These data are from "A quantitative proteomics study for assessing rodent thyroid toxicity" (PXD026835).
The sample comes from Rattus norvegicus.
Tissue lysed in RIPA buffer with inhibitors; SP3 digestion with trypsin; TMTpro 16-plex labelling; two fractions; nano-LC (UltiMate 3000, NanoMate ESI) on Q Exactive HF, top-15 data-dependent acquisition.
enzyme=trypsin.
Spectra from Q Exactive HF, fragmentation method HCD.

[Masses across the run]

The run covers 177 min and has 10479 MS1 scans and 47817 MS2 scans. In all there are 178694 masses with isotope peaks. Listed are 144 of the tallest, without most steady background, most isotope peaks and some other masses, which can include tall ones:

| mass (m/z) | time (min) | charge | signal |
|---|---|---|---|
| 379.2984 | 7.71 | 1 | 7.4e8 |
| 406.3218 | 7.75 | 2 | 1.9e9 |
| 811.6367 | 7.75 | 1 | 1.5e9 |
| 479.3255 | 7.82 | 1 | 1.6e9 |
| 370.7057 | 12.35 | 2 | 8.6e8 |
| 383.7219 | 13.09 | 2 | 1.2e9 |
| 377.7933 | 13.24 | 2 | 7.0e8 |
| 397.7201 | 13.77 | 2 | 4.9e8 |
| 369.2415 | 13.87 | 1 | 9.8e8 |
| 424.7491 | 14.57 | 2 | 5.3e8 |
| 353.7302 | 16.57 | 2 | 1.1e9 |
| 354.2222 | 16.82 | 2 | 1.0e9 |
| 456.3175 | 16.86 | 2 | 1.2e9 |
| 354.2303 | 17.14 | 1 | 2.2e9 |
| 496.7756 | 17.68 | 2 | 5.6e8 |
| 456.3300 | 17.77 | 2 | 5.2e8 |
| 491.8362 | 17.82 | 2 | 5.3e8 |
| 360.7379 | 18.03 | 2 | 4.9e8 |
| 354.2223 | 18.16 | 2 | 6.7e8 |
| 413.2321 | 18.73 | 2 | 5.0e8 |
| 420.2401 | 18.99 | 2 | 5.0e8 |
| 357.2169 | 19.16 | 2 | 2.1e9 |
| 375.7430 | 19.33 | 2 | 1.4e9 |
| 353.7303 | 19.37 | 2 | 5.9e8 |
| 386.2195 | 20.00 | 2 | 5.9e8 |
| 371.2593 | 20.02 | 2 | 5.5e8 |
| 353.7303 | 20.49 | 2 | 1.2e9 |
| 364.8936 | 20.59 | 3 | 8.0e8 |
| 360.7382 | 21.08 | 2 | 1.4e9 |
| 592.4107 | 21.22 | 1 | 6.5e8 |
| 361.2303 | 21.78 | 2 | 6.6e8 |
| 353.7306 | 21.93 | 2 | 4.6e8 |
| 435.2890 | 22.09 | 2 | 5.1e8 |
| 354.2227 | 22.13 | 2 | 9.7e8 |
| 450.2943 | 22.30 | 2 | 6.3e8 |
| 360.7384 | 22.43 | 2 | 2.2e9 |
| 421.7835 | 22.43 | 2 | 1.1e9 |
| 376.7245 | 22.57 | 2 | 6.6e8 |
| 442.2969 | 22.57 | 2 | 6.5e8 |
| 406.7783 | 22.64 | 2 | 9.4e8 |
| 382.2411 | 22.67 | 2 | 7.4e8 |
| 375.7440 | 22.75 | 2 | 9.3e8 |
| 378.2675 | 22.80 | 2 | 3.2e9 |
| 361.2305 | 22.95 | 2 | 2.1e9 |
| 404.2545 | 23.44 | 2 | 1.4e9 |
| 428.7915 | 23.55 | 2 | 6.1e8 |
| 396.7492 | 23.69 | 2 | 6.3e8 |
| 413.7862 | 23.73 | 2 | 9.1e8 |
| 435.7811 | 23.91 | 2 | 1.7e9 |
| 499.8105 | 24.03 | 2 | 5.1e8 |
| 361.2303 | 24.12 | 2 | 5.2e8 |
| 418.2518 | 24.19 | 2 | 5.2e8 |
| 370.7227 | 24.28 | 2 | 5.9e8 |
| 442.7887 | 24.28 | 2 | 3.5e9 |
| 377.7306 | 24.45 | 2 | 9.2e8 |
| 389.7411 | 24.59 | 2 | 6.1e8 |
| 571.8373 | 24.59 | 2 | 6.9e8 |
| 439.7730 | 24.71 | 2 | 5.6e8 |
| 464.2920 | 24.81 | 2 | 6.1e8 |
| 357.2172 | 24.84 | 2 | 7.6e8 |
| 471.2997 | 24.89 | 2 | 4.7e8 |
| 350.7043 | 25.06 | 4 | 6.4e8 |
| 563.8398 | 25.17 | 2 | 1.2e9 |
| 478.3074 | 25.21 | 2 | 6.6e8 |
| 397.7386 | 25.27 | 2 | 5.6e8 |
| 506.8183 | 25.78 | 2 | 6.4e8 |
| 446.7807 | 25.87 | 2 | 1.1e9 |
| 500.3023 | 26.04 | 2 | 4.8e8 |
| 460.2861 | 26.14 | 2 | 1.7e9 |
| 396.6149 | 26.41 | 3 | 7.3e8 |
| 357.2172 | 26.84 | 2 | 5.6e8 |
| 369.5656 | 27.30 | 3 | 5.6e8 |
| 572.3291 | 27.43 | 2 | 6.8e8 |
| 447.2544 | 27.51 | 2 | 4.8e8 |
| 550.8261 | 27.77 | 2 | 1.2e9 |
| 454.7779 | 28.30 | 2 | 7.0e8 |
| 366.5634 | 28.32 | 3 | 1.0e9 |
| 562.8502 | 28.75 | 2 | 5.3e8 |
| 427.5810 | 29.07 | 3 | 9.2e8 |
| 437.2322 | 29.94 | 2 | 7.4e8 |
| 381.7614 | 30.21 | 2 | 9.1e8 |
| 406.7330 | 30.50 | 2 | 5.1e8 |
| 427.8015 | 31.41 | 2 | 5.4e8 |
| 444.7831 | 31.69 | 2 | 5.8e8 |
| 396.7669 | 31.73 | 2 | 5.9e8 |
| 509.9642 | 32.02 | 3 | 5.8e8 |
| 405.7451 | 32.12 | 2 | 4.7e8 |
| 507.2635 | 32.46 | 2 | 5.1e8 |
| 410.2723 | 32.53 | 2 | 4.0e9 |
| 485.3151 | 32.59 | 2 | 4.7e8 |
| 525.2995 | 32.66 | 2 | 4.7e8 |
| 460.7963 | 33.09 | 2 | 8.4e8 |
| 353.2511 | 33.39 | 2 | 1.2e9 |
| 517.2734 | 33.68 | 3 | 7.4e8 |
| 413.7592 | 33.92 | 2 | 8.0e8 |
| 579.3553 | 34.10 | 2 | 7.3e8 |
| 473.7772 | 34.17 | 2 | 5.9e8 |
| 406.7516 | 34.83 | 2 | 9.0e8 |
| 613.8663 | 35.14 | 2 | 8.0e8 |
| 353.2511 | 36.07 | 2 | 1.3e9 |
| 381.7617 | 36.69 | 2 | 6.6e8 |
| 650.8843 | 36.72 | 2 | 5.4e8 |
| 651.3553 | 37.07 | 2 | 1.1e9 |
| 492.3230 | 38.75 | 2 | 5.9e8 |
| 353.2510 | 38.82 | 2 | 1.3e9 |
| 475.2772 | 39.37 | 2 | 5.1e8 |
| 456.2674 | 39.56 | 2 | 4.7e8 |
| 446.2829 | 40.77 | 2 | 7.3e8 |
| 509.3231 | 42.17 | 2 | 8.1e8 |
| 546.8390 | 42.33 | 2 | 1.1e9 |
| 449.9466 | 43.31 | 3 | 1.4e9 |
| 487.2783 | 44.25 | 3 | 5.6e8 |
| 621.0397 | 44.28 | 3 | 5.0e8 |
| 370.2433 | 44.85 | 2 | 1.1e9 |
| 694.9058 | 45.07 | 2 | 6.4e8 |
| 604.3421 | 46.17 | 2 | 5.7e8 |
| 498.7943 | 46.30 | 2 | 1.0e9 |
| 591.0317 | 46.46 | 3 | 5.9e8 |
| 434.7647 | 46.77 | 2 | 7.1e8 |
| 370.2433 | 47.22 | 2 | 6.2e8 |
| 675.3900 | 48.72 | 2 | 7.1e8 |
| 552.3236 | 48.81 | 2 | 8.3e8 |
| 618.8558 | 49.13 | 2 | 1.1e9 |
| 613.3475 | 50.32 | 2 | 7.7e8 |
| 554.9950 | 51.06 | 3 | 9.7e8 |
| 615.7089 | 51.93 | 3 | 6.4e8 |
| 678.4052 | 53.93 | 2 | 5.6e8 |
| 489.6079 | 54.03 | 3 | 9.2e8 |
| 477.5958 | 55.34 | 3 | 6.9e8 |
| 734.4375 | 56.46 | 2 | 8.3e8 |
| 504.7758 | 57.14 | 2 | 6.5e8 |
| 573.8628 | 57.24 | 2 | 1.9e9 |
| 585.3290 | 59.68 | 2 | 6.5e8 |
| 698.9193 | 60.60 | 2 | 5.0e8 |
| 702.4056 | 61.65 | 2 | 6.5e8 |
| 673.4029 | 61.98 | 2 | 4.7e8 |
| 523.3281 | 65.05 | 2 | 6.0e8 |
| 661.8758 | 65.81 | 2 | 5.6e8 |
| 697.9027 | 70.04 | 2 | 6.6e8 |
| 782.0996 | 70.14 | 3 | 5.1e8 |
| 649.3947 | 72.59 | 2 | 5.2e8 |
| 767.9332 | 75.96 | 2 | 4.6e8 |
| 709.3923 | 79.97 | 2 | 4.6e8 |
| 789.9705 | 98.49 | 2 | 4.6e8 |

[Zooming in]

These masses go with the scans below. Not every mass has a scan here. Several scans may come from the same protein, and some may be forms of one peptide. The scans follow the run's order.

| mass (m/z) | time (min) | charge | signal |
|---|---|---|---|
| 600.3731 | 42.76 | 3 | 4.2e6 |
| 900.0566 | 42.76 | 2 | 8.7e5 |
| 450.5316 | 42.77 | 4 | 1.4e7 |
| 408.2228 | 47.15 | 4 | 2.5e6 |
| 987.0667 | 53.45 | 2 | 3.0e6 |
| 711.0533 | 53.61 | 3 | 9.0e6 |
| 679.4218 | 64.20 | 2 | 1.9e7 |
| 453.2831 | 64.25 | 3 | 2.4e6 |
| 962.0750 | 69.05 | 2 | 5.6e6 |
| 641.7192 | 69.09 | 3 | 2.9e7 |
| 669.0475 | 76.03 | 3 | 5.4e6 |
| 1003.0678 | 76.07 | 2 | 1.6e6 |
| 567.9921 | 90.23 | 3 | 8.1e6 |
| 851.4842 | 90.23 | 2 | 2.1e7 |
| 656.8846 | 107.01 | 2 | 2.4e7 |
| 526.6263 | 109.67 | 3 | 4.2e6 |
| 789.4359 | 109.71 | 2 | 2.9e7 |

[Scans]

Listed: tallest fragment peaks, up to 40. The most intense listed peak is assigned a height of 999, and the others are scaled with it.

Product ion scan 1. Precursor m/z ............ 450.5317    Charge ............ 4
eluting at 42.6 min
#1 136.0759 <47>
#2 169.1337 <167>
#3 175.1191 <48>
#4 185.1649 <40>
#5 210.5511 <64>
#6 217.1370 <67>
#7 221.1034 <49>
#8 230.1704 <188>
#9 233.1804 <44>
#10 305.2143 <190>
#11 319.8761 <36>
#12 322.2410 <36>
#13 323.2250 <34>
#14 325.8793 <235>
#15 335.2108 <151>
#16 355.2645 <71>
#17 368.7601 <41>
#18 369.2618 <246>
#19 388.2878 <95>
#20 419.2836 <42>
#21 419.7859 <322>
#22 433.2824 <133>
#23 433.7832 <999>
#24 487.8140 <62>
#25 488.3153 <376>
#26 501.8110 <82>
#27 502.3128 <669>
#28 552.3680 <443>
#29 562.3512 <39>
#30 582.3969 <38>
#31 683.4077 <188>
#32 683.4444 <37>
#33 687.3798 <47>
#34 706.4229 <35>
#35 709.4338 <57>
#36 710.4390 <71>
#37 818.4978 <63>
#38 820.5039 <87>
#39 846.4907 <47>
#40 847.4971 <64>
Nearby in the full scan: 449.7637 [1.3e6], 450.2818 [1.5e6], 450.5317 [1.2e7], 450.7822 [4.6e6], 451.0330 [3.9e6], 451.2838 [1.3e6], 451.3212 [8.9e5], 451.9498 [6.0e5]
Sequence: (+304.21)-K(+304.21)EHLMTK(+304.21), probability 95%
Protein: 11-beta-hydroxysteroid dehydrogenase 1 (Hsd11b1, P16232)
Assigned peaks: 305.21 is whole tag, 335.21 is b3^3, 369.26 is b1^2, 433.78 is b2^2, 502.31 is b3^2, 552.37 is y2, 683.41 is y3

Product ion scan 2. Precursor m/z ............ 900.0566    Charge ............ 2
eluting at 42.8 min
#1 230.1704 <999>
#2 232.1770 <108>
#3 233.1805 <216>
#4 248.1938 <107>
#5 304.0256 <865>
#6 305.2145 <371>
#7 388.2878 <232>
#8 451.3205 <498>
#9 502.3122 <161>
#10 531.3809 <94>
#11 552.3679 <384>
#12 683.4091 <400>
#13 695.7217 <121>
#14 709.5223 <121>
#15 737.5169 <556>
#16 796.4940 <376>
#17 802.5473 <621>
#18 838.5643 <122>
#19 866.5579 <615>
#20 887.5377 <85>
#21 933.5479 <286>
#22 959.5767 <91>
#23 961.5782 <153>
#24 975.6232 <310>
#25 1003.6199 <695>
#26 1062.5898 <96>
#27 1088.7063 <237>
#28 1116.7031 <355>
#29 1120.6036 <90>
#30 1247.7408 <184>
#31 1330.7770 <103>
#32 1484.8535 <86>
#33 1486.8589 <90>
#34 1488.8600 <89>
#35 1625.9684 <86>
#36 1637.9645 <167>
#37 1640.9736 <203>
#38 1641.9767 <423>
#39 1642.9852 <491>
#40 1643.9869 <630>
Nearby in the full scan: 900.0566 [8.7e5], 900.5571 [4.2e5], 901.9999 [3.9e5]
Sequence: (+304.21)-K(+304.21)EHLMTK(+304.21), probability 99%
Protein: 11-beta-hydroxysteroid dehydrogenase 1 (Hsd11b1, P16232)
Assigned peaks: 305.21 is whole tag, 451.32 is y1, 552.37 is y2, 683.41 is y3, 709.52 is a1, 737.52 is b1, 796.49 is y4, 838.56 is a2, 866.56 is b2, 933.55 is y5, 975.62 is a3, 1003.62 is b3, 1062.59 is y6, 1088.71 is a4, 1116.70 is b4, 1247.74 is b5, 1330.78 is b6-18

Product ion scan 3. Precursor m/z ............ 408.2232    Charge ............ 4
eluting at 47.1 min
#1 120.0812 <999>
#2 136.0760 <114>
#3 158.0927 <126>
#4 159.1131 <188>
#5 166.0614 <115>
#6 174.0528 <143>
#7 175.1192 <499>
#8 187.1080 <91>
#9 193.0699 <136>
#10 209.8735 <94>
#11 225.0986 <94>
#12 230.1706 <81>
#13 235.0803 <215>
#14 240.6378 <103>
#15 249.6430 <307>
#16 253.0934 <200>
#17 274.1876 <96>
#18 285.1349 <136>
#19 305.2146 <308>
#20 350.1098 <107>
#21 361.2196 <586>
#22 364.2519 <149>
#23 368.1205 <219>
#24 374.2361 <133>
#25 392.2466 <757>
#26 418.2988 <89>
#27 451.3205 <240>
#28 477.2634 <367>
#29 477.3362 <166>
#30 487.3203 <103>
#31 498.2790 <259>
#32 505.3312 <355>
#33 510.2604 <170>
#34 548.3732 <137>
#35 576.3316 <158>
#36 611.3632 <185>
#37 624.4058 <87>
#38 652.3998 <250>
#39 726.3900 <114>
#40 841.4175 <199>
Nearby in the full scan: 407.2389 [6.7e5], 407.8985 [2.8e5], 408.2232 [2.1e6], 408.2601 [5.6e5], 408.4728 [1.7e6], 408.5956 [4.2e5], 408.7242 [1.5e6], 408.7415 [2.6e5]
Sequence: (+304.21)-SLFHDDIHSVR, probability 99%
Protein: 11-beta-hydroxysteroid dehydrogenase 1 (Hsd11b1, P16232)
Assigned peaks: 120.08 is F immonium, 158.09 is y1-17, 159.11 is int(SV-28), 175.12 is y1, 187.11 is int(SV), 225.10 is int(HS), 240.64 is y4-18^2, 249.64 is y4^2, 253.09 is int(HD), 274.19 is y2, 285.13 is int(FH), 305.21 is whole tag, 361.22 is y3, 364.25 is a1, 368.12 is int(HDD), 392.25 is b1, 477.34 is a2, 487.32 is b2-18, 498.28 is y4, 505.33 is b2, 510.26 is b6^2, 611.36 is y5, 624.41 is a3, 652.40 is b3, 726.39 is y6, 841.42 is y7

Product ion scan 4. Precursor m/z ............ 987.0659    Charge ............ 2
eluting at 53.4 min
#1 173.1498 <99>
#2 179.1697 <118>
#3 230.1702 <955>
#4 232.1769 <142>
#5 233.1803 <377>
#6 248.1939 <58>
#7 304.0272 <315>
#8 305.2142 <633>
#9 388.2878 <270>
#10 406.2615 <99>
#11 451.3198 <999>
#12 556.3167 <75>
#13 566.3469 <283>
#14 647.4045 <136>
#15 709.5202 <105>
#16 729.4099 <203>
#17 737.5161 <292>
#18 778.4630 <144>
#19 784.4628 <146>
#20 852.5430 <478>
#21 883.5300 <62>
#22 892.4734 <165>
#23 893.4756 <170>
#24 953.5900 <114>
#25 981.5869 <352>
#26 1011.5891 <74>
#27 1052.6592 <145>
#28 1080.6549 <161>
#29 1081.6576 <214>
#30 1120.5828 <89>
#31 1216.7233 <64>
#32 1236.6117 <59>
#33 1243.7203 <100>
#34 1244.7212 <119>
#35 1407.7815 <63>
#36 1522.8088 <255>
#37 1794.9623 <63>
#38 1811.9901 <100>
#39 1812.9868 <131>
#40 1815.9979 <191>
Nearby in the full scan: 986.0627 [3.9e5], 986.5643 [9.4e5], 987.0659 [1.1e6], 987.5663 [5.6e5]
Sequence: (+304.21)-K(+304.21)DEVYYDK(+304.21) as its M+1 isotope, probability 99%
Protein: 11-beta-hydroxysteroid dehydrogenase 1 (Hsd11b1, P16232)
Assigned peaks: 305.21 is whole tag, 451.32 is y1, 566.35 is y2, 709.52 is a1, 729.41 is y3, 737.52 is b1, 852.54 is b2, 892.47 is y4, 893.48 is y4 M+1, 953.59 is a3, 981.59 is b3, 1052.66 is a4, 1080.65 is b4, 1081.66 is b4 M+1, 1120.58 is y6, 1243.72 is b5, 1244.72 is b5 M+1

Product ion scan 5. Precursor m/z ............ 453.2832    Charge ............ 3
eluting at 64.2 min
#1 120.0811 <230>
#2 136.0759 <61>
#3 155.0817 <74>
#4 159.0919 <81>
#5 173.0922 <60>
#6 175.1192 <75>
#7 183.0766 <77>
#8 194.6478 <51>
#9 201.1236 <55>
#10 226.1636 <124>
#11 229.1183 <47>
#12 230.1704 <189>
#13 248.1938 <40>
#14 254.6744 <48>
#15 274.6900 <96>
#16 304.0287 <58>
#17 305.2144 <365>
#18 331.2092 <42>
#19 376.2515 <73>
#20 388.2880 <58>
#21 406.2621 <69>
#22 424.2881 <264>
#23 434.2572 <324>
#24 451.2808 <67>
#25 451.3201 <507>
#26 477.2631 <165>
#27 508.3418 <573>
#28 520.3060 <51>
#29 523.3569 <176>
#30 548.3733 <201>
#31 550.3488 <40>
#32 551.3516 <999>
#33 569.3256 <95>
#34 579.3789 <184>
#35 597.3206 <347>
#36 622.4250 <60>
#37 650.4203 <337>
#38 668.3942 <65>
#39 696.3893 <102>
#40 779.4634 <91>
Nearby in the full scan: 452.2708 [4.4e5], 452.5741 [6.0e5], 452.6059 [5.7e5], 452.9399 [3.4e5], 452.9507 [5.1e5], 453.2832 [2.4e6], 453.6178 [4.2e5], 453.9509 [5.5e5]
Sequence: (+304.21)-FVVEAGK(+304.21), probability 95%
Protein: 11-beta-hydroxysteroid dehydrogenase 1 (Hsd11b1, P16232)
Assigned peaks: 120.08 is F immonium, 201.12 is int(VE-28), 226.16 is y1^2, 229.12 is int(VE), 254.67 is y2^2, 305.21 is whole tag, 424.29 is a1, 451.32 is y1, 508.34 is y2, 523.36 is a2, 551.35 is b2, 579.38 is y3, 622.43 is a3, 650.42 is b3, 779.46 is b4

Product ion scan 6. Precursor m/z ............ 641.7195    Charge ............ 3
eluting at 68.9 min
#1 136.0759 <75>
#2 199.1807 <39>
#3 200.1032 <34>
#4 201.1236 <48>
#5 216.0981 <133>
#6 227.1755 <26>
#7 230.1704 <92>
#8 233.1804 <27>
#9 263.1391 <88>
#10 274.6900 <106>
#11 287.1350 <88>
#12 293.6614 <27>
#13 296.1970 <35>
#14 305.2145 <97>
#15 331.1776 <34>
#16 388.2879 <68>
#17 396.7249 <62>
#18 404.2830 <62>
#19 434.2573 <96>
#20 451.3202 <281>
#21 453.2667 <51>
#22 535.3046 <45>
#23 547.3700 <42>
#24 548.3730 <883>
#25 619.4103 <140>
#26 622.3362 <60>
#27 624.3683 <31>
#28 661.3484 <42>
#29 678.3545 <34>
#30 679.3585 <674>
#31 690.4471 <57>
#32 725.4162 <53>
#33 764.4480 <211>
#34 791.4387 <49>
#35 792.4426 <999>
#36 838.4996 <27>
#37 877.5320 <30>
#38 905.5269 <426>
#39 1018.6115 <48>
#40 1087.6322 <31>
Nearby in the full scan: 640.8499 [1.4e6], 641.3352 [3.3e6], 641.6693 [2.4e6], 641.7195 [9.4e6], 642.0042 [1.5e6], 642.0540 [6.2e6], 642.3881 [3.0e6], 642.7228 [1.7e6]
Sequence: (+304.21)-ETSGIILSQAAPK(+304.21), probability 99%
Protein: 11-beta-hydroxysteroid dehydrogenase 1 (Hsd11b1, P16232)
Assigned peaks: 199.18 is int(II-28), 200.10 is int(QA), 201.12 is int(LS), 216.10 is int(SQ), 227.18 is int(II), 274.69 is y2^2, 287.14 is int(SQA), 305.21 is whole tag, 434.26 is b1, 451.32 is y1, 535.30 is b2, 548.37 is y2, 619.41 is y3, 622.34 is b3, 661.35 is b4-18, 679.36 is b4, 690.45 is y4, 764.45 is a5, 792.44 is b5, 877.53 is a6, 905.53 is b6, 1018.61 is b7, 1087.63 is b8-18

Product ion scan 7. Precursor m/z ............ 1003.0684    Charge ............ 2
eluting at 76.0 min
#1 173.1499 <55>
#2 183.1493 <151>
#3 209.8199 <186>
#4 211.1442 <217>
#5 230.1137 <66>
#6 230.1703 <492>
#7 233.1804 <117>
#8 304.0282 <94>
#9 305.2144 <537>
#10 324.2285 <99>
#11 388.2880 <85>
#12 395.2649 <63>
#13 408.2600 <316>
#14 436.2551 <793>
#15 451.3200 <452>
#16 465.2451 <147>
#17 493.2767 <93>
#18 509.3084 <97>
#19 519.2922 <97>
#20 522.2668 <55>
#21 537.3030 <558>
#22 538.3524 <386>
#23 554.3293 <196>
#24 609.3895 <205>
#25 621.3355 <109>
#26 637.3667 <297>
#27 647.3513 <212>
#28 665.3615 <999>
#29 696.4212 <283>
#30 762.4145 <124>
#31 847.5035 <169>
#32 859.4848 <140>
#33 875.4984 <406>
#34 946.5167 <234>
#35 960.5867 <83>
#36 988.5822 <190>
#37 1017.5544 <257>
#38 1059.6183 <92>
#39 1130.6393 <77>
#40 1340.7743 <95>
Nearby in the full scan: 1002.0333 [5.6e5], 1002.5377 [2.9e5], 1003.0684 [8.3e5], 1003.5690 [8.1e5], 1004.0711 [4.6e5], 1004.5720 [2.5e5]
Sequence: (+304.21)-MTQPLIASYSASK(+304.21), probability 99%
Protein: 11-beta-hydroxysteroid dehydrogenase 1 (Hsd11b1, P16232)
Assigned peaks: 183.15 is int(PL-28), 211.14 is int(PL), 230.11 is int(TQ), 305.21 is whole tag, 324.23 is int(PLI), 395.26 is int(PLIA), 408.26 is a1, 436.26 is b1, 451.32 is y1, 465.25 is y6-17^2, 509.31 is a2, 519.29 is b2-18, 537.30 is b2, 538.35 is y2, 609.39 is y3, 637.37 is a3, 647.35 is b3-18, 665.36 is b3, 696.42 is y4, 762.41 is b4, 847.50 is a5, 859.48 is y5, 875.50 is b5, 946.52 is y6, 960.59 is a6, 988.58 is b6, 1017.55 is y7, 1059.62 is b7, 1130.64 is y8, 1340.77 is y10

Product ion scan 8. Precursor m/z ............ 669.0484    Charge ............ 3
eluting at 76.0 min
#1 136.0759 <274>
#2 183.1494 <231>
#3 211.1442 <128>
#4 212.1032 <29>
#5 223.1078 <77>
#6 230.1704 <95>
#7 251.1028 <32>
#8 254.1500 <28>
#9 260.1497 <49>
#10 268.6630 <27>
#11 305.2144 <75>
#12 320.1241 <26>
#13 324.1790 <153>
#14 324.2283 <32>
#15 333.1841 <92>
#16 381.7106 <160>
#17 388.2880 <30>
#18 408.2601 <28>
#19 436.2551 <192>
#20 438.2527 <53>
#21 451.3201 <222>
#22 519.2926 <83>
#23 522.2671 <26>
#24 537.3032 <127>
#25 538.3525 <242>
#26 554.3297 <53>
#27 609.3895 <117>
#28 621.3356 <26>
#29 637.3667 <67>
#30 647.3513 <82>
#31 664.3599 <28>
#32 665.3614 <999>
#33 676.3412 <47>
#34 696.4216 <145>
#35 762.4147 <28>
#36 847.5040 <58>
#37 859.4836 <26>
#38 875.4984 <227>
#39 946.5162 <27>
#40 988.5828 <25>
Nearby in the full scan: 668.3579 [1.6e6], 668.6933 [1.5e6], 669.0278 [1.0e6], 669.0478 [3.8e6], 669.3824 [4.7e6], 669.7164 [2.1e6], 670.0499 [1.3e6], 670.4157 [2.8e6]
The same neutral mass as scan 7, at another charge and at about the same time. Recurring here: that scan's b5, b6, y1, y2, y3, y4, y5 and y6.
Sequence: (+304.21)-MTQPLIASYSASK(+304.21), probability 99%
Protein: 11-beta-hydroxysteroid dehydrogenase 1 (Hsd11b1, P16232)
Assigned peaks: 136.08 is Y immonium, 183.15 is int(PL-28), 211.14 is int(PL), 223.11 is int(SY-28), 251.10 is int(SY), 305.21 is whole tag, 324.23 is int(PLI), 408.26 is a1, 436.26 is b1, 451.32 is y1, 519.29 is b2-18, 537.30 is b2, 538.35 is y2, 609.39 is y3, 637.37 is a3, 647.35 is b3-18, 665.36 is b3, 696.42 is y4, 762.41 is b4, 847.50 is a5, 859.48 is y5, 875.50 is b5, 946.52 is y6, 988.58 is b6

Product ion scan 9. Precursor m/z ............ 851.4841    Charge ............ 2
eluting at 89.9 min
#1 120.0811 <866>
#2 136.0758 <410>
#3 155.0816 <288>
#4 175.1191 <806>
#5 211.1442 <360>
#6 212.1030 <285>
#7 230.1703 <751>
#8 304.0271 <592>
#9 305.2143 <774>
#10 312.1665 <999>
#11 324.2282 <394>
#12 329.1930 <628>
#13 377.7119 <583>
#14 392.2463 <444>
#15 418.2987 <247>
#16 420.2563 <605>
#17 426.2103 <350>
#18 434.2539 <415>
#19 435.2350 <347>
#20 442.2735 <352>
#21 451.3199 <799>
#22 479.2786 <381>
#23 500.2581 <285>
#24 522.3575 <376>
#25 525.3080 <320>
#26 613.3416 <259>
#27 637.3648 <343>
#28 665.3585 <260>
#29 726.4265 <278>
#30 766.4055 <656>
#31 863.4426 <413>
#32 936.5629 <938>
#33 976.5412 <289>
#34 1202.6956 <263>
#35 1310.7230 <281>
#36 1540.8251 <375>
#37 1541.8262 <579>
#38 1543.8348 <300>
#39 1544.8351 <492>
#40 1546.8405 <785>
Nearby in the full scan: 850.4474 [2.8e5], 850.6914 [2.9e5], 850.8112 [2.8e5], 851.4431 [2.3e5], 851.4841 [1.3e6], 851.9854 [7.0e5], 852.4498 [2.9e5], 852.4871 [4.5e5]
Sequence: (+304.21)-SSWTPLLLGNPGR, probability 99%
Protein: 11-beta-hydroxysteroid dehydrogenase 1 (Hsd11b1, P16232)
Assigned peaks: 155.08 is int(PG), 175.12 is y1, 211.14 is int(PL), 212.10 is int(NP), 305.21 is whole tag, 312.17 is y3-17, 324.23 is int(PLL), 329.19 is y3, 392.25 is b1, 420.26 is y8^2, 426.21 is y4-17, 479.28 is b2, 500.26 is y5, 613.34 is y6, 637.36 is a3, 665.36 is b3, 726.43 is y7, 766.41 is b4, 936.56 is y9, 976.54 is b6, 1310.72 is y12

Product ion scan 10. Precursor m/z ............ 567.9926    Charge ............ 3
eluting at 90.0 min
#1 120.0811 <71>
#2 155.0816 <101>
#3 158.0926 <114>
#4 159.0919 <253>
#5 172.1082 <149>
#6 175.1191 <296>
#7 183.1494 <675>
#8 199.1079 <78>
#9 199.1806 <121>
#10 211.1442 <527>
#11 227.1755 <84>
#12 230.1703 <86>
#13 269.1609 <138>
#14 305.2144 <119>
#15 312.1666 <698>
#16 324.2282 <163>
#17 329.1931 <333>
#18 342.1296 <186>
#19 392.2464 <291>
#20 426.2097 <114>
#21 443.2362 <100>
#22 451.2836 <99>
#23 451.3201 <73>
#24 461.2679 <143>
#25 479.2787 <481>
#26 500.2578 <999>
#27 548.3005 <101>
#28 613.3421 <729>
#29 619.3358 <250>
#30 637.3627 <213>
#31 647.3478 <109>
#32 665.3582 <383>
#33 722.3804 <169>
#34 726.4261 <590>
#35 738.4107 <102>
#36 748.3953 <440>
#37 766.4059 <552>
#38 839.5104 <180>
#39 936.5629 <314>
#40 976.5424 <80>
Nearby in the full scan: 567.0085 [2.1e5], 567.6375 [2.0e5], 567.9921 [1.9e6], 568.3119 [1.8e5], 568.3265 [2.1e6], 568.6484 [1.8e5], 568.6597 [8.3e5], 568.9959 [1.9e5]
Same neutral mass as scan 9, at another charge and at about the same time. Shared peaks include scan 9's b4, b6, y1, y3, y5, y6, y7 and y9.
Sequence: (+304.21)-SSWTPLLLGNPGR, probability 99%
Protein: 11-beta-hydroxysteroid dehydrogenase 1 (Hsd11b1, P16232)
Assigned peaks: 155.08 is int(PG), 158.09 is y1-17, 159.09 is W immonium, 175.12 is y1, 183.15 is int(PL-28), 199.11 is int(TP), 199.18 is int(LL-28), 211.14 is int(PL), 227.18 is int(LL), 305.21 is whole tag, 312.17 is y3-17, 324.23 is int(PLL), 329.19 is y3, 392.25 is b1, 426.21 is y4-17, 443.24 is y4, 451.28 is a2, 461.27 is b2-18, 479.28 is b2, 500.26 is y5, 613.34 is y6, 637.36 is a3, 647.35 is b3-18, 665.36 is b3, 726.43 is y7, 738.41 is a4, 748.40 is b4-18, 766.41 is b4, 839.51 is y8, 936.56 is y9, 976.54 is b6

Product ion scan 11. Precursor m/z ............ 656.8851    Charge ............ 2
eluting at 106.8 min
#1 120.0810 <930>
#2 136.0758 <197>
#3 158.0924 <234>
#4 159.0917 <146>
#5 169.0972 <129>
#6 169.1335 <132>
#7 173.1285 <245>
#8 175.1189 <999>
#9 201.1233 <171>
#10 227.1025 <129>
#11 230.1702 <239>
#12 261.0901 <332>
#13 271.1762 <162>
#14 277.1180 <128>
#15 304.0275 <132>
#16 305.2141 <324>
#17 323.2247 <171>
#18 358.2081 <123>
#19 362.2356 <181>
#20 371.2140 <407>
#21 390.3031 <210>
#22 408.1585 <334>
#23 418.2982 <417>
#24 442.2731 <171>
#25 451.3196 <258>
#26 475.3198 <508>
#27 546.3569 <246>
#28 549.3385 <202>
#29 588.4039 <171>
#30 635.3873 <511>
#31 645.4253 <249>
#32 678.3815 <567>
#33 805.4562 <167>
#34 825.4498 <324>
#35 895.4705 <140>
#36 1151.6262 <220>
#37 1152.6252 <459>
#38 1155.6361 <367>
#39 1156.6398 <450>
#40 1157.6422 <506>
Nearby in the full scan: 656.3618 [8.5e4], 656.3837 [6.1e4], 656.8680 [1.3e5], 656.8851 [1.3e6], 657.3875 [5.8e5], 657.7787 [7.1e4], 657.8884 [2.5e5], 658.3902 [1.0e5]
Sequence: (+304.21)-IMEFLSLR, probability 99%
Protein: 11-beta-hydroxysteroid dehydrogenase 1 (Hsd11b1, P16232)
Assigned peaks: 120.08 is F immonium, 158.09 is y1-17, 173.13 is int(LS-28), 175.12 is y1, 201.12 is int(LS), 261.09 is int(ME), 271.18 is y2-17, 277.12 is int(EF), 305.21 is whole tag, 358.21 is y3-17, 390.30 is a1, 408.16 is int(MEF), 418.30 is b1, 549.34 is b2, 635.39 is y5, 678.38 is b3, 825.45 is b4, 895.47 is y7

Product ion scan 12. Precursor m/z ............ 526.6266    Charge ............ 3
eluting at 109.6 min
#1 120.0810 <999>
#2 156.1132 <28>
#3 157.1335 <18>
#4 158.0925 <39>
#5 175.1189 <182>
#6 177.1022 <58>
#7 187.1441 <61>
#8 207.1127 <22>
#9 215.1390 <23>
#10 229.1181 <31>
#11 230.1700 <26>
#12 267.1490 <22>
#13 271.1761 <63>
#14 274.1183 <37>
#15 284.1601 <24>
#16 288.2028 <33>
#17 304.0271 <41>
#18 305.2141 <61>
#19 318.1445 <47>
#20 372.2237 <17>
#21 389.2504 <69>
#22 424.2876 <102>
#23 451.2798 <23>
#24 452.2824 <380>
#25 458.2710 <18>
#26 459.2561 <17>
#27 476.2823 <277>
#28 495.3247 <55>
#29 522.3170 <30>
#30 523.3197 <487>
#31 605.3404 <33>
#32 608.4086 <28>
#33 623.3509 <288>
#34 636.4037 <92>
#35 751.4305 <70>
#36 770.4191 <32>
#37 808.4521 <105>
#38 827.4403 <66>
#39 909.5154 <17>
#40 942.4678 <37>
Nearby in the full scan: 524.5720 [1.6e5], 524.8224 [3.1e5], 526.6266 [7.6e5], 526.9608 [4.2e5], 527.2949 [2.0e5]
Sequence: (+304.21)-FALDGFFSTIR, probability 99%
Protein: 11-beta-hydroxysteroid dehydrogenase 1 (Hsd11b1, P16232)
Assigned peaks: 120.08 is F immonium, 158.09 is y1-17, 175.12 is y1, 187.14 is int(TI-28), 215.14 is int(TI), 229.12 is int(LD), 271.18 is y2-17, 288.20 is y2, 305.21 is whole tag, 372.22 is y3-17, 389.25 is y3, 424.29 is a1, 452.28 is b1, 458.27 is y4-18, 459.26 is y4-17, 476.28 is y4, 495.32 is a2, 523.32 is b2, 605.34 is y5-18, 608.41 is a3, 623.35 is y5, 636.40 is b3, 751.43 is b4, 770.42 is y6, 808.45 is b5, 827.44 is y7, 942.47 is y8

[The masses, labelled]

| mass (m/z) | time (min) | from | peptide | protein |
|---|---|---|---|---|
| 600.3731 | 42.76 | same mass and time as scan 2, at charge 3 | (+304.21)-K(+304.21)EHLMTK(+304.21) | Hsd11b1 |
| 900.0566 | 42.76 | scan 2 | (+304.21)-K(+304.21)EHLMTK(+304.21) | Hsd11b1 |
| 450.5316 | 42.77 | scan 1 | (+304.21)-K(+304.21)EHLMTK(+304.21) | Hsd11b1 |
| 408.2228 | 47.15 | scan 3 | (+304.21)-SLFHDDIHSVR | Hsd11b1 |
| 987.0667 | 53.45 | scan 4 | (+304.21)-K(+304.21)DEVYYDK(+304.21) as its M+1 isotope | Hsd11b1 |
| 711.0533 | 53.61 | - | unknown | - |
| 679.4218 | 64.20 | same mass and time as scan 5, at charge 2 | (+304.21)-FVVEAGK(+304.21) | Hsd11b1 |
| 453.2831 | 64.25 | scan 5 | (+304.21)-FVVEAGK(+304.21) | Hsd11b1 |
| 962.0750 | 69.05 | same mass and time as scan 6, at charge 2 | (+304.21)-ETSGIILSQAAPK(+304.21) | Hsd11b1 |
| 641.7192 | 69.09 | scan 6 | (+304.21)-ETSGIILSQAAPK(+304.21) | Hsd11b1 |
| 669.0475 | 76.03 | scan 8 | (+304.21)-MTQPLIASYSASK(+304.21) | Hsd11b1 |
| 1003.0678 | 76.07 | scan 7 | (+304.21)-MTQPLIASYSASK(+304.21) | Hsd11b1 |
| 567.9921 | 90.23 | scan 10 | (+304.21)-SSWTPLLLGNPGR | Hsd11b1 |
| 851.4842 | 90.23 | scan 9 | (+304.21)-SSWTPLLLGNPGR | Hsd11b1 |
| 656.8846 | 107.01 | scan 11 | (+304.21)-IMEFLSLR | Hsd11b1 |
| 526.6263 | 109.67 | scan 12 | (+304.21)-FALDGFFSTIR | Hsd11b1 |
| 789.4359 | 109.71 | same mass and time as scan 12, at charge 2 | (+304.21)-FALDGFFSTIR | Hsd11b1 |

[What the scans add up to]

- Scans 1, 2, 3, 4, 5, 6, 7, 8, 9, 10, 11 and 12: 9 peptides of 11-beta-hydroxysteroid dehydrogenase 1 (Hsd11b1, P16232). These scans cover residues 98-104, 123-133, 171-201, 222-234, 249-269 and 271-278 of its 288 residues.